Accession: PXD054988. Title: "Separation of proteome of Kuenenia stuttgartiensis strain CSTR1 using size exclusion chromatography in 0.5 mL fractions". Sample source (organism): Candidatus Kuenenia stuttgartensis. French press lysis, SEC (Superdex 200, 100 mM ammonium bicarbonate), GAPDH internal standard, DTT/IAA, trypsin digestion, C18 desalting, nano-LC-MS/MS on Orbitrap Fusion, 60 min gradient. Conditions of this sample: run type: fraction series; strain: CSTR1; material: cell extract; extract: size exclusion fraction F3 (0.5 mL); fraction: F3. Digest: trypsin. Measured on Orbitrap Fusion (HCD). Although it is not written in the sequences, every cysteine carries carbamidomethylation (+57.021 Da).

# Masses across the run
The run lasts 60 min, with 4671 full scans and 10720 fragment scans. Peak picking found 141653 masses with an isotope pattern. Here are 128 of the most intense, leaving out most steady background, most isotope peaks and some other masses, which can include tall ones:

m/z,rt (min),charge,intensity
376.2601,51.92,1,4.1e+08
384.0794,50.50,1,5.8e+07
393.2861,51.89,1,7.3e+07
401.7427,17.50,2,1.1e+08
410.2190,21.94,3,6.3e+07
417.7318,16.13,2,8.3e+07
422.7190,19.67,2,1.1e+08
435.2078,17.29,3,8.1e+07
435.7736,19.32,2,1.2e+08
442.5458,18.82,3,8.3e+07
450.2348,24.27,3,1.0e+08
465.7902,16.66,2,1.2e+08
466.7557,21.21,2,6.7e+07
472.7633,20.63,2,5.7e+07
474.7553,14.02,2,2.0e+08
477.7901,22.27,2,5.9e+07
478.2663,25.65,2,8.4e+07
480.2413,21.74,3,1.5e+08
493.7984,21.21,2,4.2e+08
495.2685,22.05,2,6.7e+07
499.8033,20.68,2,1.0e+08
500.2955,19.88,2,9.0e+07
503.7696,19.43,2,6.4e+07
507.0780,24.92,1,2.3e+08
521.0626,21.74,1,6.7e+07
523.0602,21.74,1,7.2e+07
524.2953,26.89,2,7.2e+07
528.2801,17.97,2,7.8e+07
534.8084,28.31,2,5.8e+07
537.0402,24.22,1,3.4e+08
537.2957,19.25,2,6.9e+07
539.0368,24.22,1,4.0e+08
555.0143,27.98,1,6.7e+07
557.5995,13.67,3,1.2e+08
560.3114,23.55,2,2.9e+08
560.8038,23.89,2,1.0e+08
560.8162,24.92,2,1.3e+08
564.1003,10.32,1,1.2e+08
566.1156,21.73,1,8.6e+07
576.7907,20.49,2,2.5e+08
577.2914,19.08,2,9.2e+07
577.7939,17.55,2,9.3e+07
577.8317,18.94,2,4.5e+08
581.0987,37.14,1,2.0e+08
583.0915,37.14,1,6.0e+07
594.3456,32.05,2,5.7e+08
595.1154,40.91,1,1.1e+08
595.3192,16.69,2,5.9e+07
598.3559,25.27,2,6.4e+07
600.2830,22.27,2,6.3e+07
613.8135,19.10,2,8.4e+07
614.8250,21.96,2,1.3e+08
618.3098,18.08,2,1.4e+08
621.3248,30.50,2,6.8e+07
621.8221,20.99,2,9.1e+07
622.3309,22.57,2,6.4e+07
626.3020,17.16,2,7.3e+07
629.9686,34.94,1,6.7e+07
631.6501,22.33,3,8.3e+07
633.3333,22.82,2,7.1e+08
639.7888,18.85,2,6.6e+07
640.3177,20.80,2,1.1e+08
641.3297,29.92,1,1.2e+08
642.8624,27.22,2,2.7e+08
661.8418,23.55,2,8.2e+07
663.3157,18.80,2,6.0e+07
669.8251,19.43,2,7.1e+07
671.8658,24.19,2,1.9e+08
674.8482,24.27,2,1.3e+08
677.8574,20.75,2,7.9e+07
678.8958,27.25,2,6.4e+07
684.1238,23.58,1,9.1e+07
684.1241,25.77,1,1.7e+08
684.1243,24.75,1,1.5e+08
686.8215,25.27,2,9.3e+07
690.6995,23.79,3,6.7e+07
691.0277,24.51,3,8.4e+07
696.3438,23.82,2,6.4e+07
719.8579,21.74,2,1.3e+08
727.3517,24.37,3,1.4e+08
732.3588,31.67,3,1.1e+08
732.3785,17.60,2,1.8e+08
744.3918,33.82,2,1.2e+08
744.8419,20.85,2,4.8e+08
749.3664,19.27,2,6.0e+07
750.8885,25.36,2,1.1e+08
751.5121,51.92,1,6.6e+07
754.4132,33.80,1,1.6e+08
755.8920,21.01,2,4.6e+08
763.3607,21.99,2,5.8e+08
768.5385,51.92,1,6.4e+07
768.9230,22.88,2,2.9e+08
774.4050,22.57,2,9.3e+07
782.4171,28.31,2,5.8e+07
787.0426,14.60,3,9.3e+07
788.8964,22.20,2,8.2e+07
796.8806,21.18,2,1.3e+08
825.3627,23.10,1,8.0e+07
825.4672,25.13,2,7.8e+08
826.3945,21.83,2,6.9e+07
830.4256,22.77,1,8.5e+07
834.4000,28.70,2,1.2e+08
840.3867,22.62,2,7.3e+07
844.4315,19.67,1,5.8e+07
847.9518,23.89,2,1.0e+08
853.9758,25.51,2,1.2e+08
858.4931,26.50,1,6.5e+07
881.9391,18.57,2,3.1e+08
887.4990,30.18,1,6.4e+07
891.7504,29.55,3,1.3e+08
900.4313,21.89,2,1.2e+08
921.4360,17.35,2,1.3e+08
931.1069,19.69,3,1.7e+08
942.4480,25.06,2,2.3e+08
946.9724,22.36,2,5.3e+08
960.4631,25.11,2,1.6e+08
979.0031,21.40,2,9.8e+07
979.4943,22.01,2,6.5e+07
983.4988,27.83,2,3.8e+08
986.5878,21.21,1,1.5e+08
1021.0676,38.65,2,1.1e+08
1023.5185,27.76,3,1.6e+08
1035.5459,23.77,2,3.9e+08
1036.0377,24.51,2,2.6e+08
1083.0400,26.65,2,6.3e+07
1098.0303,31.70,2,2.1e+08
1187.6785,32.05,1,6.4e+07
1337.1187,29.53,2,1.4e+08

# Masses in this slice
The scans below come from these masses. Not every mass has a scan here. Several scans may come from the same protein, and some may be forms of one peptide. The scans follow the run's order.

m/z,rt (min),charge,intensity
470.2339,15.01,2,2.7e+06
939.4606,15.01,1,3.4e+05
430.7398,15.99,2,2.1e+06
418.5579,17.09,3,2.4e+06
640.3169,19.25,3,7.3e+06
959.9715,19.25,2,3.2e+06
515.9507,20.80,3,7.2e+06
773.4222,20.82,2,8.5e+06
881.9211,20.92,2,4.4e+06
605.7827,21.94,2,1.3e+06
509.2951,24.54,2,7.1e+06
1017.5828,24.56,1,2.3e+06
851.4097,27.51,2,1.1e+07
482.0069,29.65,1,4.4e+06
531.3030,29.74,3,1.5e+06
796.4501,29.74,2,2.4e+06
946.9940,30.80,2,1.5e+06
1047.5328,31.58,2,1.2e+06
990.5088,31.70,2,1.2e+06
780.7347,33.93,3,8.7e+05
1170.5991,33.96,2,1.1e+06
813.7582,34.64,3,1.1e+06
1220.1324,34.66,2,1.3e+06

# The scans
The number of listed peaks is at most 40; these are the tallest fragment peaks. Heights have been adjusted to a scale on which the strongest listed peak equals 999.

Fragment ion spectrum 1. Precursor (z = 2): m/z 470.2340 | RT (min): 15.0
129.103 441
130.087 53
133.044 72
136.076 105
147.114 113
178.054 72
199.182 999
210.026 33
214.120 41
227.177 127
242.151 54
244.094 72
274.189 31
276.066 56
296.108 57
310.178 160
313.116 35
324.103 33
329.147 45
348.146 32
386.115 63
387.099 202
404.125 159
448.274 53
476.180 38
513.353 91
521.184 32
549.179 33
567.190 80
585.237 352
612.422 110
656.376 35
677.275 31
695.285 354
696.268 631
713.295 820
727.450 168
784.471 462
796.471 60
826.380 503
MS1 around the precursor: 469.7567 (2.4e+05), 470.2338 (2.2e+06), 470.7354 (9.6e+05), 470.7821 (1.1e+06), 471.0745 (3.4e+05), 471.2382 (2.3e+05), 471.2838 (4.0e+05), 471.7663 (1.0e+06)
Match: IIQDCYK, probability 90%
Source protein: DNA-directed RNA polymerase subunit beta' (rpoC, Q1Q127, Kuenenia stuttgartiensis)
Explained peaks:
129.103 441 y1-H2O
130.087 53 y1-NH3
133.044 72 imm C(cam)
136.076 105 imm Y
147.114 113 y1
178.054 72 none
199.182 999 a2
210.026 33 none
214.120 41 none
227.177 127 b2
242.151 54 int(IQ)
244.094 72 int(QD)
274.189 31 none
276.066 56 int(DC)
296.108 57 int(CY-CO)
310.178 160 y2
313.116 35 none
324.103 33 int(CY)
329.147 45 none
348.146 32 y5-H2O 2+
386.115 63 none
387.099 202 none
404.125 159 int(QDC)
448.274 53 none
476.180 38 none
513.353 91 none
521.184 32 none
549.179 33 none
567.190 80 int(QDCY)
585.237 352 y4
612.422 110 none
656.376 35 none
677.275 31 none
695.285 354 y5-H2O
696.268 631 y5-NH3
713.295 820 y5
727.450 168 none
784.471 462 none
796.471 60 none
826.380 503 y6

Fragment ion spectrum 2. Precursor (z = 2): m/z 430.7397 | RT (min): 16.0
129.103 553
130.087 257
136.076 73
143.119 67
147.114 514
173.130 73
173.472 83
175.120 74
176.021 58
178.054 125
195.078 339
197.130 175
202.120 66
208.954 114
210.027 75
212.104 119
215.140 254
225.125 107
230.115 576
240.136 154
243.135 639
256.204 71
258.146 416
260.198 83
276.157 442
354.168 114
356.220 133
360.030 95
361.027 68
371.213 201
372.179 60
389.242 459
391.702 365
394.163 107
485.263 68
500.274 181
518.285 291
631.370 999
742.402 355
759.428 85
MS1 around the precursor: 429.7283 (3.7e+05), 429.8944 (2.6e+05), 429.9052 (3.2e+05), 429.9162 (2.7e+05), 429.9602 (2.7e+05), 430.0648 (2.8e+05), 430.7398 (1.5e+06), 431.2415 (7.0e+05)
Match: TQLEIEK, probability 99%
Source protein: DNA-directed RNA polymerase subunit beta' (rpoC, Q1Q127, Kuenenia stuttgartiensis)
Explained peaks:
129.103 553 y1-H2O
130.087 257 y1-NH3
136.076 73 none
143.119 67 none
147.114 514 y1
173.130 73 none
173.472 83 none
175.120 74 none
176.021 58 none
178.054 125 none
195.078 339 none
197.130 175 none
202.120 66 a2
208.954 114 none
210.027 75 none
212.104 119 b2-H2O
215.140 254 int(LE-CO)
225.125 107 int(LE-H2O)
230.115 576 b2
240.136 154 none
243.135 639 int(LE)
256.204 71 none
258.146 416 y2-H2O
260.198 83 none
276.157 442 y2
354.168 114 int(EIE-H2O)
356.220 133 int(LEI)
360.030 95 none
361.027 68 none
371.213 201 y6-H2O 2+
372.179 60 int(EIE)
389.242 459 y3
391.702 365 none
394.163 107 none
485.263 68 int(LEIE)
500.274 181 y4-H2O
518.285 291 y4
631.370 999 y5
742.402 355 y6-NH3
759.428 85 y6

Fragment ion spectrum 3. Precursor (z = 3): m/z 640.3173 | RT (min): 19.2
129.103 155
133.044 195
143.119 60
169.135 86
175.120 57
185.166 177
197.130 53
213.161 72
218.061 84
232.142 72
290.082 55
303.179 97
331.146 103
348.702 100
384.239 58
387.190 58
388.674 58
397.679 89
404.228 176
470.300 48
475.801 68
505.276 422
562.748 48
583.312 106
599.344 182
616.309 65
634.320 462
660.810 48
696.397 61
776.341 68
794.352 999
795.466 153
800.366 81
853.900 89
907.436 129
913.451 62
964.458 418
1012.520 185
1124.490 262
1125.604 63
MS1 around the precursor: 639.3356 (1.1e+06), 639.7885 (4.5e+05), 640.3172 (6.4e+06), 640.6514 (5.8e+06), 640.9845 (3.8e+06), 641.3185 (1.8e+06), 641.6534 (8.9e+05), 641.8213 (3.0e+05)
Match: LVKEEPVCGLCETTAGR, probability 99%
Source protein: DNA-directed RNA polymerase subunit beta' (rpoC, Q1Q127, Kuenenia stuttgartiensis)
Explained peaks:
129.103 155 none
133.044 195 imm C(cam)
143.119 60 none
169.135 86 int(PV-CO)
175.120 57 y1
185.166 177 a2
197.130 53 int(PV)
213.161 72 b2
218.061 84 int(CG)
232.142 72 y2
290.082 55 int(CE)
303.179 97 y3
331.146 103 int(CGL)
348.702 100 b6 2+
384.239 58 none
387.190 58 int(KEE)
388.674 58 y7-H2O 2+
397.679 89 y7 2+
404.228 176 y4
470.300 48 b4
475.801 68 none
505.276 422 y5
562.748 48 y10 2+
583.312 106 none
599.344 182 b5
616.309 65 y6-H2O
634.320 462 y6
660.810 48 y12 2+
696.397 61 b6
776.341 68 y7-H2O
794.352 999 y7
795.466 153 b7
800.366 81 none
853.900 89 y15 2+
907.436 129 y8
913.451 62 none
964.458 418 y9
1012.520 185 b9
1124.490 262 y10
1125.604 63 b10

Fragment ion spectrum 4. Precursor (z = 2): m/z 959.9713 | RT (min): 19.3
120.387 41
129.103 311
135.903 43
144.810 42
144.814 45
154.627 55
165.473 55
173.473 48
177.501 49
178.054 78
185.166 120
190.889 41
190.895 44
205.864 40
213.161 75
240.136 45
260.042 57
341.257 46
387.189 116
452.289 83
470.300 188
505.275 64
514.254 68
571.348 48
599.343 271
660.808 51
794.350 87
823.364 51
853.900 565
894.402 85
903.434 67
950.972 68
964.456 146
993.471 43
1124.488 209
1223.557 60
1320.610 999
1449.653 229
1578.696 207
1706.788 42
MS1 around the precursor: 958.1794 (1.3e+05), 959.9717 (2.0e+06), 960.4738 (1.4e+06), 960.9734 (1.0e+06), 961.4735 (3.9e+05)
The same neutral mass as scan 3, at another charge and at about the same time. Recurring here: that scan's b4, b5, y5, y7, y9, y10, y12 2+ and y15 2+.
Match: LVKEEPVCGLCETTAGR, probability 99%
Source protein: DNA-directed RNA polymerase subunit beta' (rpoC, Q1Q127, Kuenenia stuttgartiensis)
Explained peaks:
120.387 41 none
129.103 311 none
135.903 43 none
144.810 42 none
144.814 45 none
154.627 55 none
165.473 55 none
173.473 48 none
177.501 49 none
178.054 78 none
185.166 120 a2
190.889 41 none
190.895 44 none
205.864 40 none
213.161 75 b2
240.136 45 none
260.042 57 none
341.257 46 b3
387.189 116 int(KEE)
452.289 83 b4-H2O
470.300 188 b4
505.275 64 y5
514.254 68 none
571.348 48 a5
599.343 271 b5
660.808 51 y12 2+
794.350 87 y7
823.364 51 none
853.900 565 y15 2+
894.402 85 none
903.434 67 y16 2+
950.972 68 p-H2O 2+
964.456 146 y9
993.471 43 none
1124.488 209 y10
1223.557 60 y11
1320.610 999 y12
1449.653 229 y13
1578.696 207 y14
1706.788 42 y15

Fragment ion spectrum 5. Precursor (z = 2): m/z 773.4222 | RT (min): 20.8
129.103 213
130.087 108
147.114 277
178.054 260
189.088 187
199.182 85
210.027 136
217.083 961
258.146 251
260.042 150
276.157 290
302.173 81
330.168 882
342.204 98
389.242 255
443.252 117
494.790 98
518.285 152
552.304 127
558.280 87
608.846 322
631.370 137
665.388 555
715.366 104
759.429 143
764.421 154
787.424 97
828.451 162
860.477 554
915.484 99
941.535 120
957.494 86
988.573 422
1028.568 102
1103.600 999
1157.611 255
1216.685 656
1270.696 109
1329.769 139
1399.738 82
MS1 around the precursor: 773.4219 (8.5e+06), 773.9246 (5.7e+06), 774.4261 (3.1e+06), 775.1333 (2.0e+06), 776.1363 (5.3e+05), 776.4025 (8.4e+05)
Relative to scan 2, this peptide measures about 685.36 Da heavier. Recurring here: scan 2's y1, y2, y3, y4, y5 and y6. Moved by the same mass: that scan's b2 to 915.484 (b8 here).
Match: SEIIDKTQLEIEK, probability 99%
Source protein: DNA-directed RNA polymerase subunit beta' (rpoC, Q1Q127, Kuenenia stuttgartiensis)
Explained peaks:
129.103 213 y1-H2O
130.087 108 y1-NH3
147.114 277 y1
178.054 260 none
189.088 187 a2
199.182 85 none
210.027 136 none
217.083 961 b2
258.146 251 y2-H2O
260.042 150 none
276.157 290 y2
302.173 81 a3
330.168 882 b3
342.204 98 int(IID)
389.242 255 y3
443.252 117 b4
494.790 98 y8 2+
518.285 152 y4
552.304 127 y9 2+
558.280 87 b5
608.846 322 y10 2+
631.370 137 y5
665.388 555 y11 2+
715.366 104 none
759.429 143 y6
764.421 154 p-H2O 2+
787.424 97 b7
828.451 162 none
860.477 554 y7
915.484 99 b8
941.535 120 none
957.494 86 none
988.573 422 y8
1028.568 102 b9
1103.600 999 y9
1157.611 255 b10
1216.685 656 y10
1270.696 109 b11
1329.769 139 y11
1399.738 82 b12

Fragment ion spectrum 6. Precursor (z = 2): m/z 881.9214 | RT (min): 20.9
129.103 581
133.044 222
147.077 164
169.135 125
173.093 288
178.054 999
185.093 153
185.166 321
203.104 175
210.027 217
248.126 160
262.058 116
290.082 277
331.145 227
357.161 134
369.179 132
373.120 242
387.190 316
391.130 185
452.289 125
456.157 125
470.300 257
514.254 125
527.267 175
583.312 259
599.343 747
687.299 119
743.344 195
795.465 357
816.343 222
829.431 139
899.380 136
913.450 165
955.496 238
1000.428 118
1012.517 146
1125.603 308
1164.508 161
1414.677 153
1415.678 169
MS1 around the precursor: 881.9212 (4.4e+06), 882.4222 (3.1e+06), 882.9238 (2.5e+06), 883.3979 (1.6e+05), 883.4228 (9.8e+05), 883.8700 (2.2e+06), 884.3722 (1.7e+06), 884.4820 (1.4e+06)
Compared with scan 4, the neutral mass is about 156.10 Da lighter. The peaks in common include scan 4's b4 and b5. Moved by the same mass: scan 4's y12 to 1164.508 (y11 here).
Match: LVKEEPVCGLCETTAG, probability 99%
Source protein: DNA-directed RNA polymerase subunit beta' (rpoC, Q1Q127, Kuenenia stuttgartiensis)
Explained peaks:
129.103 581 none
133.044 222 imm C(cam)
147.077 164 y2
169.135 125 none
173.093 288 none
178.054 999 none
185.093 153 none
185.166 321 a2
203.104 175 none
210.027 217 none
248.126 160 y3
262.058 116 none
290.082 277 none
331.145 227 int(CGL)
357.161 134 int(PVC)
369.179 132 int(KEE-H2O)
373.120 242 int(CET-H2O)
387.190 316 int(KEE)
391.130 185 int(CET)
452.289 125 b4-H2O
456.157 125 none
470.300 257 b4
514.254 125 none
527.267 175 int(PVCGL)
583.312 259 none
599.343 747 b5
687.299 119 int(PVCGLC)
743.344 195 none
795.465 357 b7
816.343 222 none
829.431 139 none
899.380 136 none
913.450 165 none
955.496 238 b8
1000.428 118 none
1012.517 146 b9
1125.603 308 b10
1164.508 161 y11
1414.677 153 b12
1415.678 169 b12 isotope

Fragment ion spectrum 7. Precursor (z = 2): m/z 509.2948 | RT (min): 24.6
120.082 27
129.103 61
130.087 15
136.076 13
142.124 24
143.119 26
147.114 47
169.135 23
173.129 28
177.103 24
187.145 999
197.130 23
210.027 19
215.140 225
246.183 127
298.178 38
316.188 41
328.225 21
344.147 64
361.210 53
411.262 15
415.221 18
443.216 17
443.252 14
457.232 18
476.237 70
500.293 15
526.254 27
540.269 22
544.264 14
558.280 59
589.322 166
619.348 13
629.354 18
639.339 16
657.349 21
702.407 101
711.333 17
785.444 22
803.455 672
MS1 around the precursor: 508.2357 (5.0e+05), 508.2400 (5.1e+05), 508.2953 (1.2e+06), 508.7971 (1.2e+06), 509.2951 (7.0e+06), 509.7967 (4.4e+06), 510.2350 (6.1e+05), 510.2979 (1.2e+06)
Match: TITLLDDVK, probability 99%
Source protein: DNA-directed RNA polymerase subunit beta' (rpoC, Q1Q127, Kuenenia stuttgartiensis)
Explained peaks:
120.082 27 none
129.103 61 y1-H2O
130.087 15 y1-NH3
136.076 13 none
142.124 24 none
143.119 26 none
147.114 47 y1
169.135 23 none
173.129 28 none
177.103 24 none
187.145 999 a2
197.130 23 b2-H2O
210.027 19 none
215.140 225 b2
246.183 127 y2
298.178 38 b3-H2O
316.188 41 b3
328.225 21 int(ITL)
344.147 64 int(LDD)
361.210 53 y3
411.262 15 b4-H2O
415.221 18 none
443.216 17 int(LDDV)
443.252 14 int(TLLD)
457.232 18 int(LLDD)
476.237 70 y4
500.293 15 p-H2O 2+
526.254 27 none
540.269 22 none
544.264 14 none
558.280 59 none
589.322 166 y5
619.348 13 none
629.354 18 none
639.339 16 none
657.349 21 none
702.407 101 y6
711.333 17 none
785.444 22 y7-H2O
803.455 672 y7

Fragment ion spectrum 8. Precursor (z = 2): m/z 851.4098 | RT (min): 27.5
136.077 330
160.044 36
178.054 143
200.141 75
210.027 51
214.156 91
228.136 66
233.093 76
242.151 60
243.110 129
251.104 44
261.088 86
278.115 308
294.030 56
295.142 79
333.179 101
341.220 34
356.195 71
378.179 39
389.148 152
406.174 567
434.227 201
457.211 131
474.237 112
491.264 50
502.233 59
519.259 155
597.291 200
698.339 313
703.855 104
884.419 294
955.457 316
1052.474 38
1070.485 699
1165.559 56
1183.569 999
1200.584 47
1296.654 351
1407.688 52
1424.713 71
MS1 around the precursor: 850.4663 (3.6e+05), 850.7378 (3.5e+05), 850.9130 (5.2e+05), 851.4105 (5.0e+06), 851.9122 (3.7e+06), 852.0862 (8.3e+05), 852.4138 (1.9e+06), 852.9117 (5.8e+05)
Match: YNQIIDAWTYTGEK, probability 99%
Source protein: DNA-directed RNA polymerase subunit beta' (rpoC, Q1Q127, Kuenenia stuttgartiensis)
Explained peaks:
136.077 330 imm Y
160.044 36 none
178.054 143 none
200.141 75 none
210.027 51 none
214.156 91 int(QI-CO)
228.136 66 none
233.093 76 none
242.151 60 int(QI)
243.110 129 int(NQ)
251.104 44 none
261.088 86 b2-NH3
278.115 308 b2
294.030 56 none
295.142 79 none
333.179 101 y3
341.220 34 none
356.195 71 int(NQI)
378.179 39 a3
389.148 152 b3-NH3
406.174 567 b3
434.227 201 y4
457.211 131 none
474.237 112 none
491.264 50 a4
502.233 59 b4-NH3
519.259 155 b4
597.291 200 y5
698.339 313 y6
703.855 104 y12-H2O 2+
884.419 294 y7
955.457 316 y8
1052.474 38 y9-H2O
1070.485 699 y9
1165.559 56 y10-H2O
1183.569 999 y10
1200.584 47 none
1296.654 351 y11
1407.688 52 y12-NH3
1424.713 71 y12

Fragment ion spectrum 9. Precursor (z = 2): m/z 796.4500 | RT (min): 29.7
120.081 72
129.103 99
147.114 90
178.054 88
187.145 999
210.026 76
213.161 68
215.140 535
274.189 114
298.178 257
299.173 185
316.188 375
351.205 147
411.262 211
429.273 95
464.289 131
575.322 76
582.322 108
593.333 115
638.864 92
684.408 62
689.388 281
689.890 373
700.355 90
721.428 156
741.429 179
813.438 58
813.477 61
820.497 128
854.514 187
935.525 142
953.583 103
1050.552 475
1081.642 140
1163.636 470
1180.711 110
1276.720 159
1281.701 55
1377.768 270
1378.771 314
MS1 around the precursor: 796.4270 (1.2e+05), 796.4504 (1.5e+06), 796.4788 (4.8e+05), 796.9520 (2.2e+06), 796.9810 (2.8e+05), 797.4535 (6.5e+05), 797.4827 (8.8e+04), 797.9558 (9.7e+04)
Against scan 7, the neutral mass is about 574.31 Da heavier. Shared peaks include that scan's b2, b3 and y1. Moved by the same mass: scan 7's y2 to 820.497 (y7 here), y3 to 935.525 (y8 here), y4 to 1050.552 (y9 here), y5 to 1163.636 (y10 here), y6 to 1276.720 (y11 here).
Match: TITLLDDVKEIGFK, probability 99%
Source protein: DNA-directed RNA polymerase subunit beta' (rpoC, Q1Q127, Kuenenia stuttgartiensis)
Explained peaks:
120.081 72 imm F
129.103 99 y1-H2O
147.114 90 y1
178.054 88 none
187.145 999 a2
210.026 76 none
213.161 68 none
215.140 535 b2
274.189 114 none
298.178 257 b3-H2O
299.173 185 none
316.188 375 b3
351.205 147 y3
411.262 211 b4-H2O
429.273 95 b4
464.289 131 y4
575.322 76 y5-H2O
582.322 108 y10 2+
593.333 115 y5
638.864 92 y11 2+
684.408 62 none
689.388 281 y12 2+
689.890 373 y12 2+ isotope
700.355 90 none
721.428 156 y6
741.429 179 none
813.438 58 none
813.477 61 none
820.497 128 y7
854.514 187 none
935.525 142 y8
953.583 103 none
1050.552 475 y9
1081.642 140 none
1163.636 470 y10
1180.711 110 none
1276.720 159 y11
1281.701 55 b12-NH3
1377.768 270 y12
1378.771 314 y12 isotope

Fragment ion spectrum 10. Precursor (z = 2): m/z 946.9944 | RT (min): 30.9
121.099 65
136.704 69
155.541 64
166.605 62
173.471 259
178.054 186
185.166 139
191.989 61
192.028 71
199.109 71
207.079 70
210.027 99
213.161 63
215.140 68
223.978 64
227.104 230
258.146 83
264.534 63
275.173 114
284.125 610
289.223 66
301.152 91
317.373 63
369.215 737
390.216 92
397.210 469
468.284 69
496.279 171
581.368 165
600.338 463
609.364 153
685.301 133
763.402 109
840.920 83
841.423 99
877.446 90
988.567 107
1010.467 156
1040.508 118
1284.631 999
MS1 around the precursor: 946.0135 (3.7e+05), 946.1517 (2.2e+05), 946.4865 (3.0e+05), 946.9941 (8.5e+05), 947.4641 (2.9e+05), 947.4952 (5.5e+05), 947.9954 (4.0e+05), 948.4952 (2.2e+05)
Match: VLPEGIPFYNYPLDQK, probability 99%
Source protein: DNA-directed RNA polymerase subunit beta' (rpoC, Q1Q127, Kuenenia stuttgartiensis)
Explained peaks:
121.099 65 none
136.704 69 none
155.541 64 none
166.605 62 none
173.471 259 none
178.054 186 none
185.166 139 a2
191.989 61 none
192.028 71 none
199.109 71 none
207.079 70 none
210.027 99 none
213.161 63 b2
215.140 68 none
223.978 64 none
227.104 230 none
258.146 83 y2-NH3
264.534 63 none
275.173 114 y2
284.125 610 int(PEG)
289.223 66 none
301.152 91 none
317.373 63 none
369.215 737 none
390.216 92 none
397.210 469 int(LPEG)
468.284 69 a5
496.279 171 b5
581.368 165 a6
600.338 463 y5
609.364 153 b6
685.301 133 int(PFYNY)
763.402 109 y6
840.920 83 y14 2+
841.423 99 y14 2+ isotope
877.446 90 y7
988.567 107 none
1010.467 156 none
1040.508 118 y8
1284.631 999 y10

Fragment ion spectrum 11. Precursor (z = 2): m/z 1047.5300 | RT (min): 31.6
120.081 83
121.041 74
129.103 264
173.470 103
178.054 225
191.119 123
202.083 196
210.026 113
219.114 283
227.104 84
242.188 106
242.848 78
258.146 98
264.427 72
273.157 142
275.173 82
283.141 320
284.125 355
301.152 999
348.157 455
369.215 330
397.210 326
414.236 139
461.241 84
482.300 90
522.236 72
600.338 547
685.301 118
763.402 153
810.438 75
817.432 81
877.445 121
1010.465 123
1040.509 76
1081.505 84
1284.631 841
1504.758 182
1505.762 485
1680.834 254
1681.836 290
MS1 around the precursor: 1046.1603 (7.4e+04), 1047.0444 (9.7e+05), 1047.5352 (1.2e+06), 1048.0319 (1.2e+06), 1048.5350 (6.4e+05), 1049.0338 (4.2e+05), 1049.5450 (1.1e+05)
Against scan 10, this peptide measures about 201.07 Da heavier. Shared peaks include scan 10's y2, y5, y6, y7, y8 and y10. Shifted by that mass: that scan's b2 to 414.236 (b4 here), b6 to 810.438 (b8 here).
Match: NSVLPEGIPFYNYPLDQK, probability 99%
Source protein: DNA-directed RNA polymerase subunit beta' (rpoC, Q1Q127, Kuenenia stuttgartiensis)
Explained peaks:
120.081 83 imm F
121.041 74 none
129.103 264 y1-H2O
173.470 103 none
178.054 225 none
191.119 123 none
202.083 196 b2
210.026 113 none
219.114 283 none
227.104 84 int(PE)
242.188 106 none
242.848 78 none
258.146 98 y2-NH3
264.427 72 none
273.157 142 a3
275.173 82 y2
283.141 320 b3-H2O
284.125 355 b3-NH3
301.152 999 b3
348.157 455 none
369.215 330 none
397.210 326 b4-NH3
414.236 139 b4
461.241 84 none
482.300 90 none
522.236 72 int(PFYN)
600.338 547 y5
685.301 118 int(PFYNY)
763.402 153 y6
810.438 75 b8
817.432 81 none
877.445 121 y7
1010.465 123 none
1040.509 76 y8
1081.505 84 none
1284.631 841 y10
1504.758 182 none
1505.762 485 none
1680.834 254 y14
1681.836 290 y14 isotope

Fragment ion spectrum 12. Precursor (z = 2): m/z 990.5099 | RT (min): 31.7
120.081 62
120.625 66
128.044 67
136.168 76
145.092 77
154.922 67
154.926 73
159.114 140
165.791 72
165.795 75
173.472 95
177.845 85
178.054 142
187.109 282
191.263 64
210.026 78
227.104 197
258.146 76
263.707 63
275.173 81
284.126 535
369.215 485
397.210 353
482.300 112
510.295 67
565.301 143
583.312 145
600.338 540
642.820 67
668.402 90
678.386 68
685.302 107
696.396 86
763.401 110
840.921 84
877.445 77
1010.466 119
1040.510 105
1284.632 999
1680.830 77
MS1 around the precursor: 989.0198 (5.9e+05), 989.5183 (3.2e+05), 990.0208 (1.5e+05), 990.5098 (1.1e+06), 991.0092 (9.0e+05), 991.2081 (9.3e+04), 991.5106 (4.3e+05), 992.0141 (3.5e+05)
Compared with scan 10, this peptide measures about 87.03 Da heavier. Recurring here: that scan's y2, y5, y6, y7, y8, y10 and y14 2+. Moved by the same mass: scan 10's b5 to 583.312 (b6 here), b6 to 696.396 (b7 here).
Match: SVLPEGIPFYNYPLDQK, probability 99%
Source protein: DNA-directed RNA polymerase subunit beta' (rpoC, Q1Q127, Kuenenia stuttgartiensis)
Explained peaks:
120.081 62 imm F
120.625 66 none
128.044 67 none
136.168 76 none
145.092 77 none
154.922 67 none
154.926 73 none
159.114 140 a2
165.791 72 none
165.795 75 none
173.472 95 none
177.845 85 none
178.054 142 none
187.109 282 b2
191.263 64 none
210.026 78 none
227.104 197 int(PE)
258.146 76 y2-NH3
263.707 63 none
275.173 81 y2
284.126 535 int(PEG)
369.215 485 none
397.210 353 int(LPEG)
482.300 112 none
510.295 67 none
565.301 143 b6-H2O
583.312 145 b6
600.338 540 y5
642.820 67 y10 2+
668.402 90 a7
678.386 68 b7-H2O
685.302 107 int(PFYNY)
696.396 86 b7
763.401 110 y6
840.921 84 y14 2+
877.445 77 y7
1010.466 119 none
1040.510 105 y8
1284.632 999 y10
1680.830 77 y14

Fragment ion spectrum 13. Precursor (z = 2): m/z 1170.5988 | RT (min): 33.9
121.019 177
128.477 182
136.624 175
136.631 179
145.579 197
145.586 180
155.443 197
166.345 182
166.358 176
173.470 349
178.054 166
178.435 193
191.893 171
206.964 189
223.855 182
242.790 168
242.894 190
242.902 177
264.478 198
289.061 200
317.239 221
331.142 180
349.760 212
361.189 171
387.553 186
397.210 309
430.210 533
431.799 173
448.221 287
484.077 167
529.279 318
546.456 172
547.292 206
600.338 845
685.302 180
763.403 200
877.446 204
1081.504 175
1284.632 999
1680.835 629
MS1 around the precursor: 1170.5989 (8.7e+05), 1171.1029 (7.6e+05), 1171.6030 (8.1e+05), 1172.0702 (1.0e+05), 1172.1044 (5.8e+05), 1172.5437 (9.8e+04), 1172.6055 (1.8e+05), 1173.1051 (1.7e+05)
Relative to scan 11, this peptide measures about 246.14 Da heavier. Shared peaks include that scan's y5, y6, y7, y10 and y14. Shifted by that mass: that scan's b2 to 448.221 (b4 here), b3 to 547.292 (b5 here).
Match: VFNSVLPEGIPFYNYPLDQK, probability 90%
Source protein: DNA-directed RNA polymerase subunit beta' (rpoC, Q1Q127, Kuenenia stuttgartiensis)
Explained peaks:
121.019 177 none
128.477 182 none
136.624 175 none
136.631 179 none
145.579 197 none
145.586 180 none
155.443 197 none
166.345 182 none
166.358 176 none
173.470 349 none
178.054 166 none
178.435 193 none
191.893 171 none
206.964 189 none
223.855 182 none
242.790 168 none
242.894 190 none
242.902 177 none
264.478 198 none
289.061 200 none
317.239 221 none
331.142 180 none
349.760 212 none
361.189 171 b3
387.553 186 none
397.210 309 int(LPEG)
430.210 533 b4-H2O
431.799 173 none
448.221 287 b4
484.077 167 none
529.279 318 b5-H2O
546.456 172 none
547.292 206 b5
600.338 845 y5
685.302 180 int(PFYNY)
763.403 200 y6
877.446 204 y7
1081.504 175 none
1284.632 999 y10
1680.835 629 y14

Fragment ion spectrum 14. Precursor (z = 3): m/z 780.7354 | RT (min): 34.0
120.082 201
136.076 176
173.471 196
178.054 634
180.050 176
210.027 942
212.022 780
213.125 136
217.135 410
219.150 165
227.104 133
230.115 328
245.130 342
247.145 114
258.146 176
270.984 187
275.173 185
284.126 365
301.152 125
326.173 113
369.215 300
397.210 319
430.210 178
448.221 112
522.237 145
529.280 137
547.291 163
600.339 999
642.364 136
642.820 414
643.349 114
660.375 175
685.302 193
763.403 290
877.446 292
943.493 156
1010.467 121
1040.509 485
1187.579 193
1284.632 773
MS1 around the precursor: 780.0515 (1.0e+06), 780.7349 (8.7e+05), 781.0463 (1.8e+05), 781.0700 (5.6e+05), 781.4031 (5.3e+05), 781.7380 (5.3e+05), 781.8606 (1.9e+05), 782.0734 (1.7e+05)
Same neutral mass as scan 13, in a different charge state and at about the same time. Recurring here: scan 13's b4, b5, y5, y6, y7 and y10.
Match: VFNSVLPEGIPFYNYPLDQK, probability 99%
Source protein: DNA-directed RNA polymerase subunit beta' (rpoC, Q1Q127, Kuenenia stuttgartiensis)
Explained peaks:
120.082 201 imm F
136.076 176 imm Y
173.471 196 none
178.054 634 none
180.050 176 none
210.027 942 none
212.022 780 none
213.125 136 none
217.135 410 int(PF-CO)
219.150 165 a2
227.104 133 int(PE)
230.115 328 none
245.130 342 int(PF)
247.145 114 b2
258.146 176 y2-NH3
270.984 187 none
275.173 185 y2
284.126 365 int(PEG)
301.152 125 int(NSV)
326.173 113 int(PLD)
369.215 300 none
397.210 319 int(LPEG)
430.210 178 b4-H2O
448.221 112 b4
522.237 145 int(PFYN)
529.280 137 b5-H2O
547.291 163 b5
600.339 999 y5
642.364 136 b6-H2O
642.820 414 y10 2+
643.349 114 b6-NH3
660.375 175 b6
685.302 193 int(PFYNY)
763.403 290 y6
877.446 292 y7
943.493 156 b9
1010.467 121 none
1040.509 485 y8
1187.579 193 y9
1284.632 773 y10

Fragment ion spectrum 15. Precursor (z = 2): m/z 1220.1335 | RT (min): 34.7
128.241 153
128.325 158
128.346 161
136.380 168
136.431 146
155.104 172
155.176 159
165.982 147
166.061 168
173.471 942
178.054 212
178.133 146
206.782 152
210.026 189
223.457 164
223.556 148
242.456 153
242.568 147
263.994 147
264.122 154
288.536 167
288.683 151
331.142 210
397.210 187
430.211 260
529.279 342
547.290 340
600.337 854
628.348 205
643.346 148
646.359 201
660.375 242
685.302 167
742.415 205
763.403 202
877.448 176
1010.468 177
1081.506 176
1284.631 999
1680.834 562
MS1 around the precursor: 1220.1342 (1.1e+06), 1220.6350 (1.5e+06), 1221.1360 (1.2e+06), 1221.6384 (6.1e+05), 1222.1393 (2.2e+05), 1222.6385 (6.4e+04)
Against scan 14, the neutral mass is about 99.07 Da heavier. Recurring here: scan 14's y5, y6, y7 and y10. Moved by the same mass: scan 14's b4 to 547.290 (b5 here), b5 to 646.359 (b6 here).
Match: VVFNSVLPEGIPFYNYPLDQK, probability 90%
Source protein: DNA-directed RNA polymerase subunit beta' (rpoC, Q1Q127, Kuenenia stuttgartiensis)
Explained peaks:
128.241 153 none
128.325 158 none
128.346 161 none
136.380 168 none
136.431 146 none
155.104 172 none
155.176 159 none
165.982 147 none
166.061 168 none
173.471 942 none
178.054 212 none
178.133 146 none
206.782 152 none
210.026 189 none
223.457 164 none
223.556 148 none
242.456 153 none
242.568 147 none
263.994 147 none
264.122 154 none
288.536 167 none
288.683 151 none
331.142 210 none
397.210 187 int(LPEG)
430.211 260 none
529.279 342 b5-H2O
547.290 340 b5
600.337 854 y5
628.348 205 b6-H2O
643.346 148 none
646.359 201 b6
660.375 242 none
685.302 167 int(PFYNY)
742.415 205 b7-NH3
763.403 202 y6
877.448 176 y7
1010.468 177 none
1081.506 176 none
1284.631 999 y10
1680.834 562 y14

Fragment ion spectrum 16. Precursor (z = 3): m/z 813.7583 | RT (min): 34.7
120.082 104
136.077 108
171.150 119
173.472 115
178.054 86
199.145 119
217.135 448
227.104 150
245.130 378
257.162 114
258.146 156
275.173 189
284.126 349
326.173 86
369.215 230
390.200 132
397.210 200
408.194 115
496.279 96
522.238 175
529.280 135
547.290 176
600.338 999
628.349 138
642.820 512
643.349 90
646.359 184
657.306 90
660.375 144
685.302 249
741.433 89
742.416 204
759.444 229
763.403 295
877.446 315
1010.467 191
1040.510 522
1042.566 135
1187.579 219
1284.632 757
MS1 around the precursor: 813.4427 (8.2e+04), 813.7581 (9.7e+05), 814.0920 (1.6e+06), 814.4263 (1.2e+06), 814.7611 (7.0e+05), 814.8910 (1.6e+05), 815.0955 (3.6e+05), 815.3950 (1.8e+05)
The same neutral mass as scan 15, at another charge and at about the same time. Shared peaks include scan 15's b5, b6, y5, y6, y7 and y10.
Match: VVFNSVLPEGIPFYNYPLDQK, probability 99%
Source protein: DNA-directed RNA polymerase subunit beta' (rpoC, Q1Q127, Kuenenia stuttgartiensis)
Explained peaks:
120.082 104 imm F
136.077 108 imm Y
171.150 119 a2
173.472 115 none
178.054 86 none
199.145 119 b2
217.135 448 int(PF-CO)
227.104 150 int(PE)
245.130 378 int(PF)
257.162 114 y2-H2O
258.146 156 y2-NH3
275.173 189 y2
284.126 349 int(PEG)
326.173 86 int(PLD)
369.215 230 none
390.200 132 y3
397.210 200 int(LPEG)
408.194 115 int(PFY)
496.279 96 none
522.238 175 int(PFYN)
529.280 135 b5-H2O
547.290 176 b5
600.338 999 y5
628.349 138 b6-H2O
642.820 512 y10 2+
643.349 90 none
646.359 184 b6
657.306 90 none
660.375 144 none
685.302 249 int(PFYNY)
741.433 89 b7-H2O
742.416 204 b7-NH3
759.444 229 b7
763.403 295 y6
877.446 315 y7
1010.467 191 none
1040.510 522 y8
1042.566 135 b10
1187.579 219 y9
1284.632 757 y10

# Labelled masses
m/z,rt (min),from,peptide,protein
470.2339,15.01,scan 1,IIQDCYK,rpoC
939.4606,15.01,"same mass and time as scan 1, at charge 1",IIQDCYK,rpoC
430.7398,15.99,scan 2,TQLEIEK,rpoC
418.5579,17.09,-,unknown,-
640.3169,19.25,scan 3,LVKEEPVCGLCETTAGR,rpoC
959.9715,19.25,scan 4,LVKEEPVCGLCETTAGR,rpoC
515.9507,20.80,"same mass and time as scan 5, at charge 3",SEIIDKTQLEIEK,rpoC
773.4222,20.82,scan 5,SEIIDKTQLEIEK,rpoC
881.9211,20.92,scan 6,LVKEEPVCGLCETTAG,rpoC
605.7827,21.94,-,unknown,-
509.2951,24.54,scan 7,TITLLDDVK,rpoC
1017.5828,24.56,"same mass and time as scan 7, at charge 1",TITLLDDVK,rpoC
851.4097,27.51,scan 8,YNQIIDAWTYTGEK,rpoC
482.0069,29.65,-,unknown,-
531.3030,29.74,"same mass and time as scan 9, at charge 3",TITLLDDVKEIGFK,rpoC
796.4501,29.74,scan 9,TITLLDDVKEIGFK,rpoC
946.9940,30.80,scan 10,VLPEGIPFYNYPLDQK,rpoC
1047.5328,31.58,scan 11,NSVLPEGIPFYNYPLDQK,rpoC
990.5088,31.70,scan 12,SVLPEGIPFYNYPLDQK,rpoC
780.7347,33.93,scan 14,VFNSVLPEGIPFYNYPLDQK,rpoC
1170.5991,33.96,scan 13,VFNSVLPEGIPFYNYPLDQK,rpoC
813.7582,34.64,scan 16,VVFNSVLPEGIPFYNYPLDQK,rpoC
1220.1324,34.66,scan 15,VVFNSVLPEGIPFYNYPLDQK,rpoC

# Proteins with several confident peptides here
- Scans 1, 2, 3, 4, 5, 6, 7, 8, 9, 10, 11, 12, 13, 14, 15 and 16: 13 peptides of DNA-directed RNA polymerase subunit beta' (rpoC, Q1Q127, Kuenenia stuttgartiensis). These scans cover residues 559-596, 601-607, 614-627, 648-660 and 676-689 of its 1369 residues.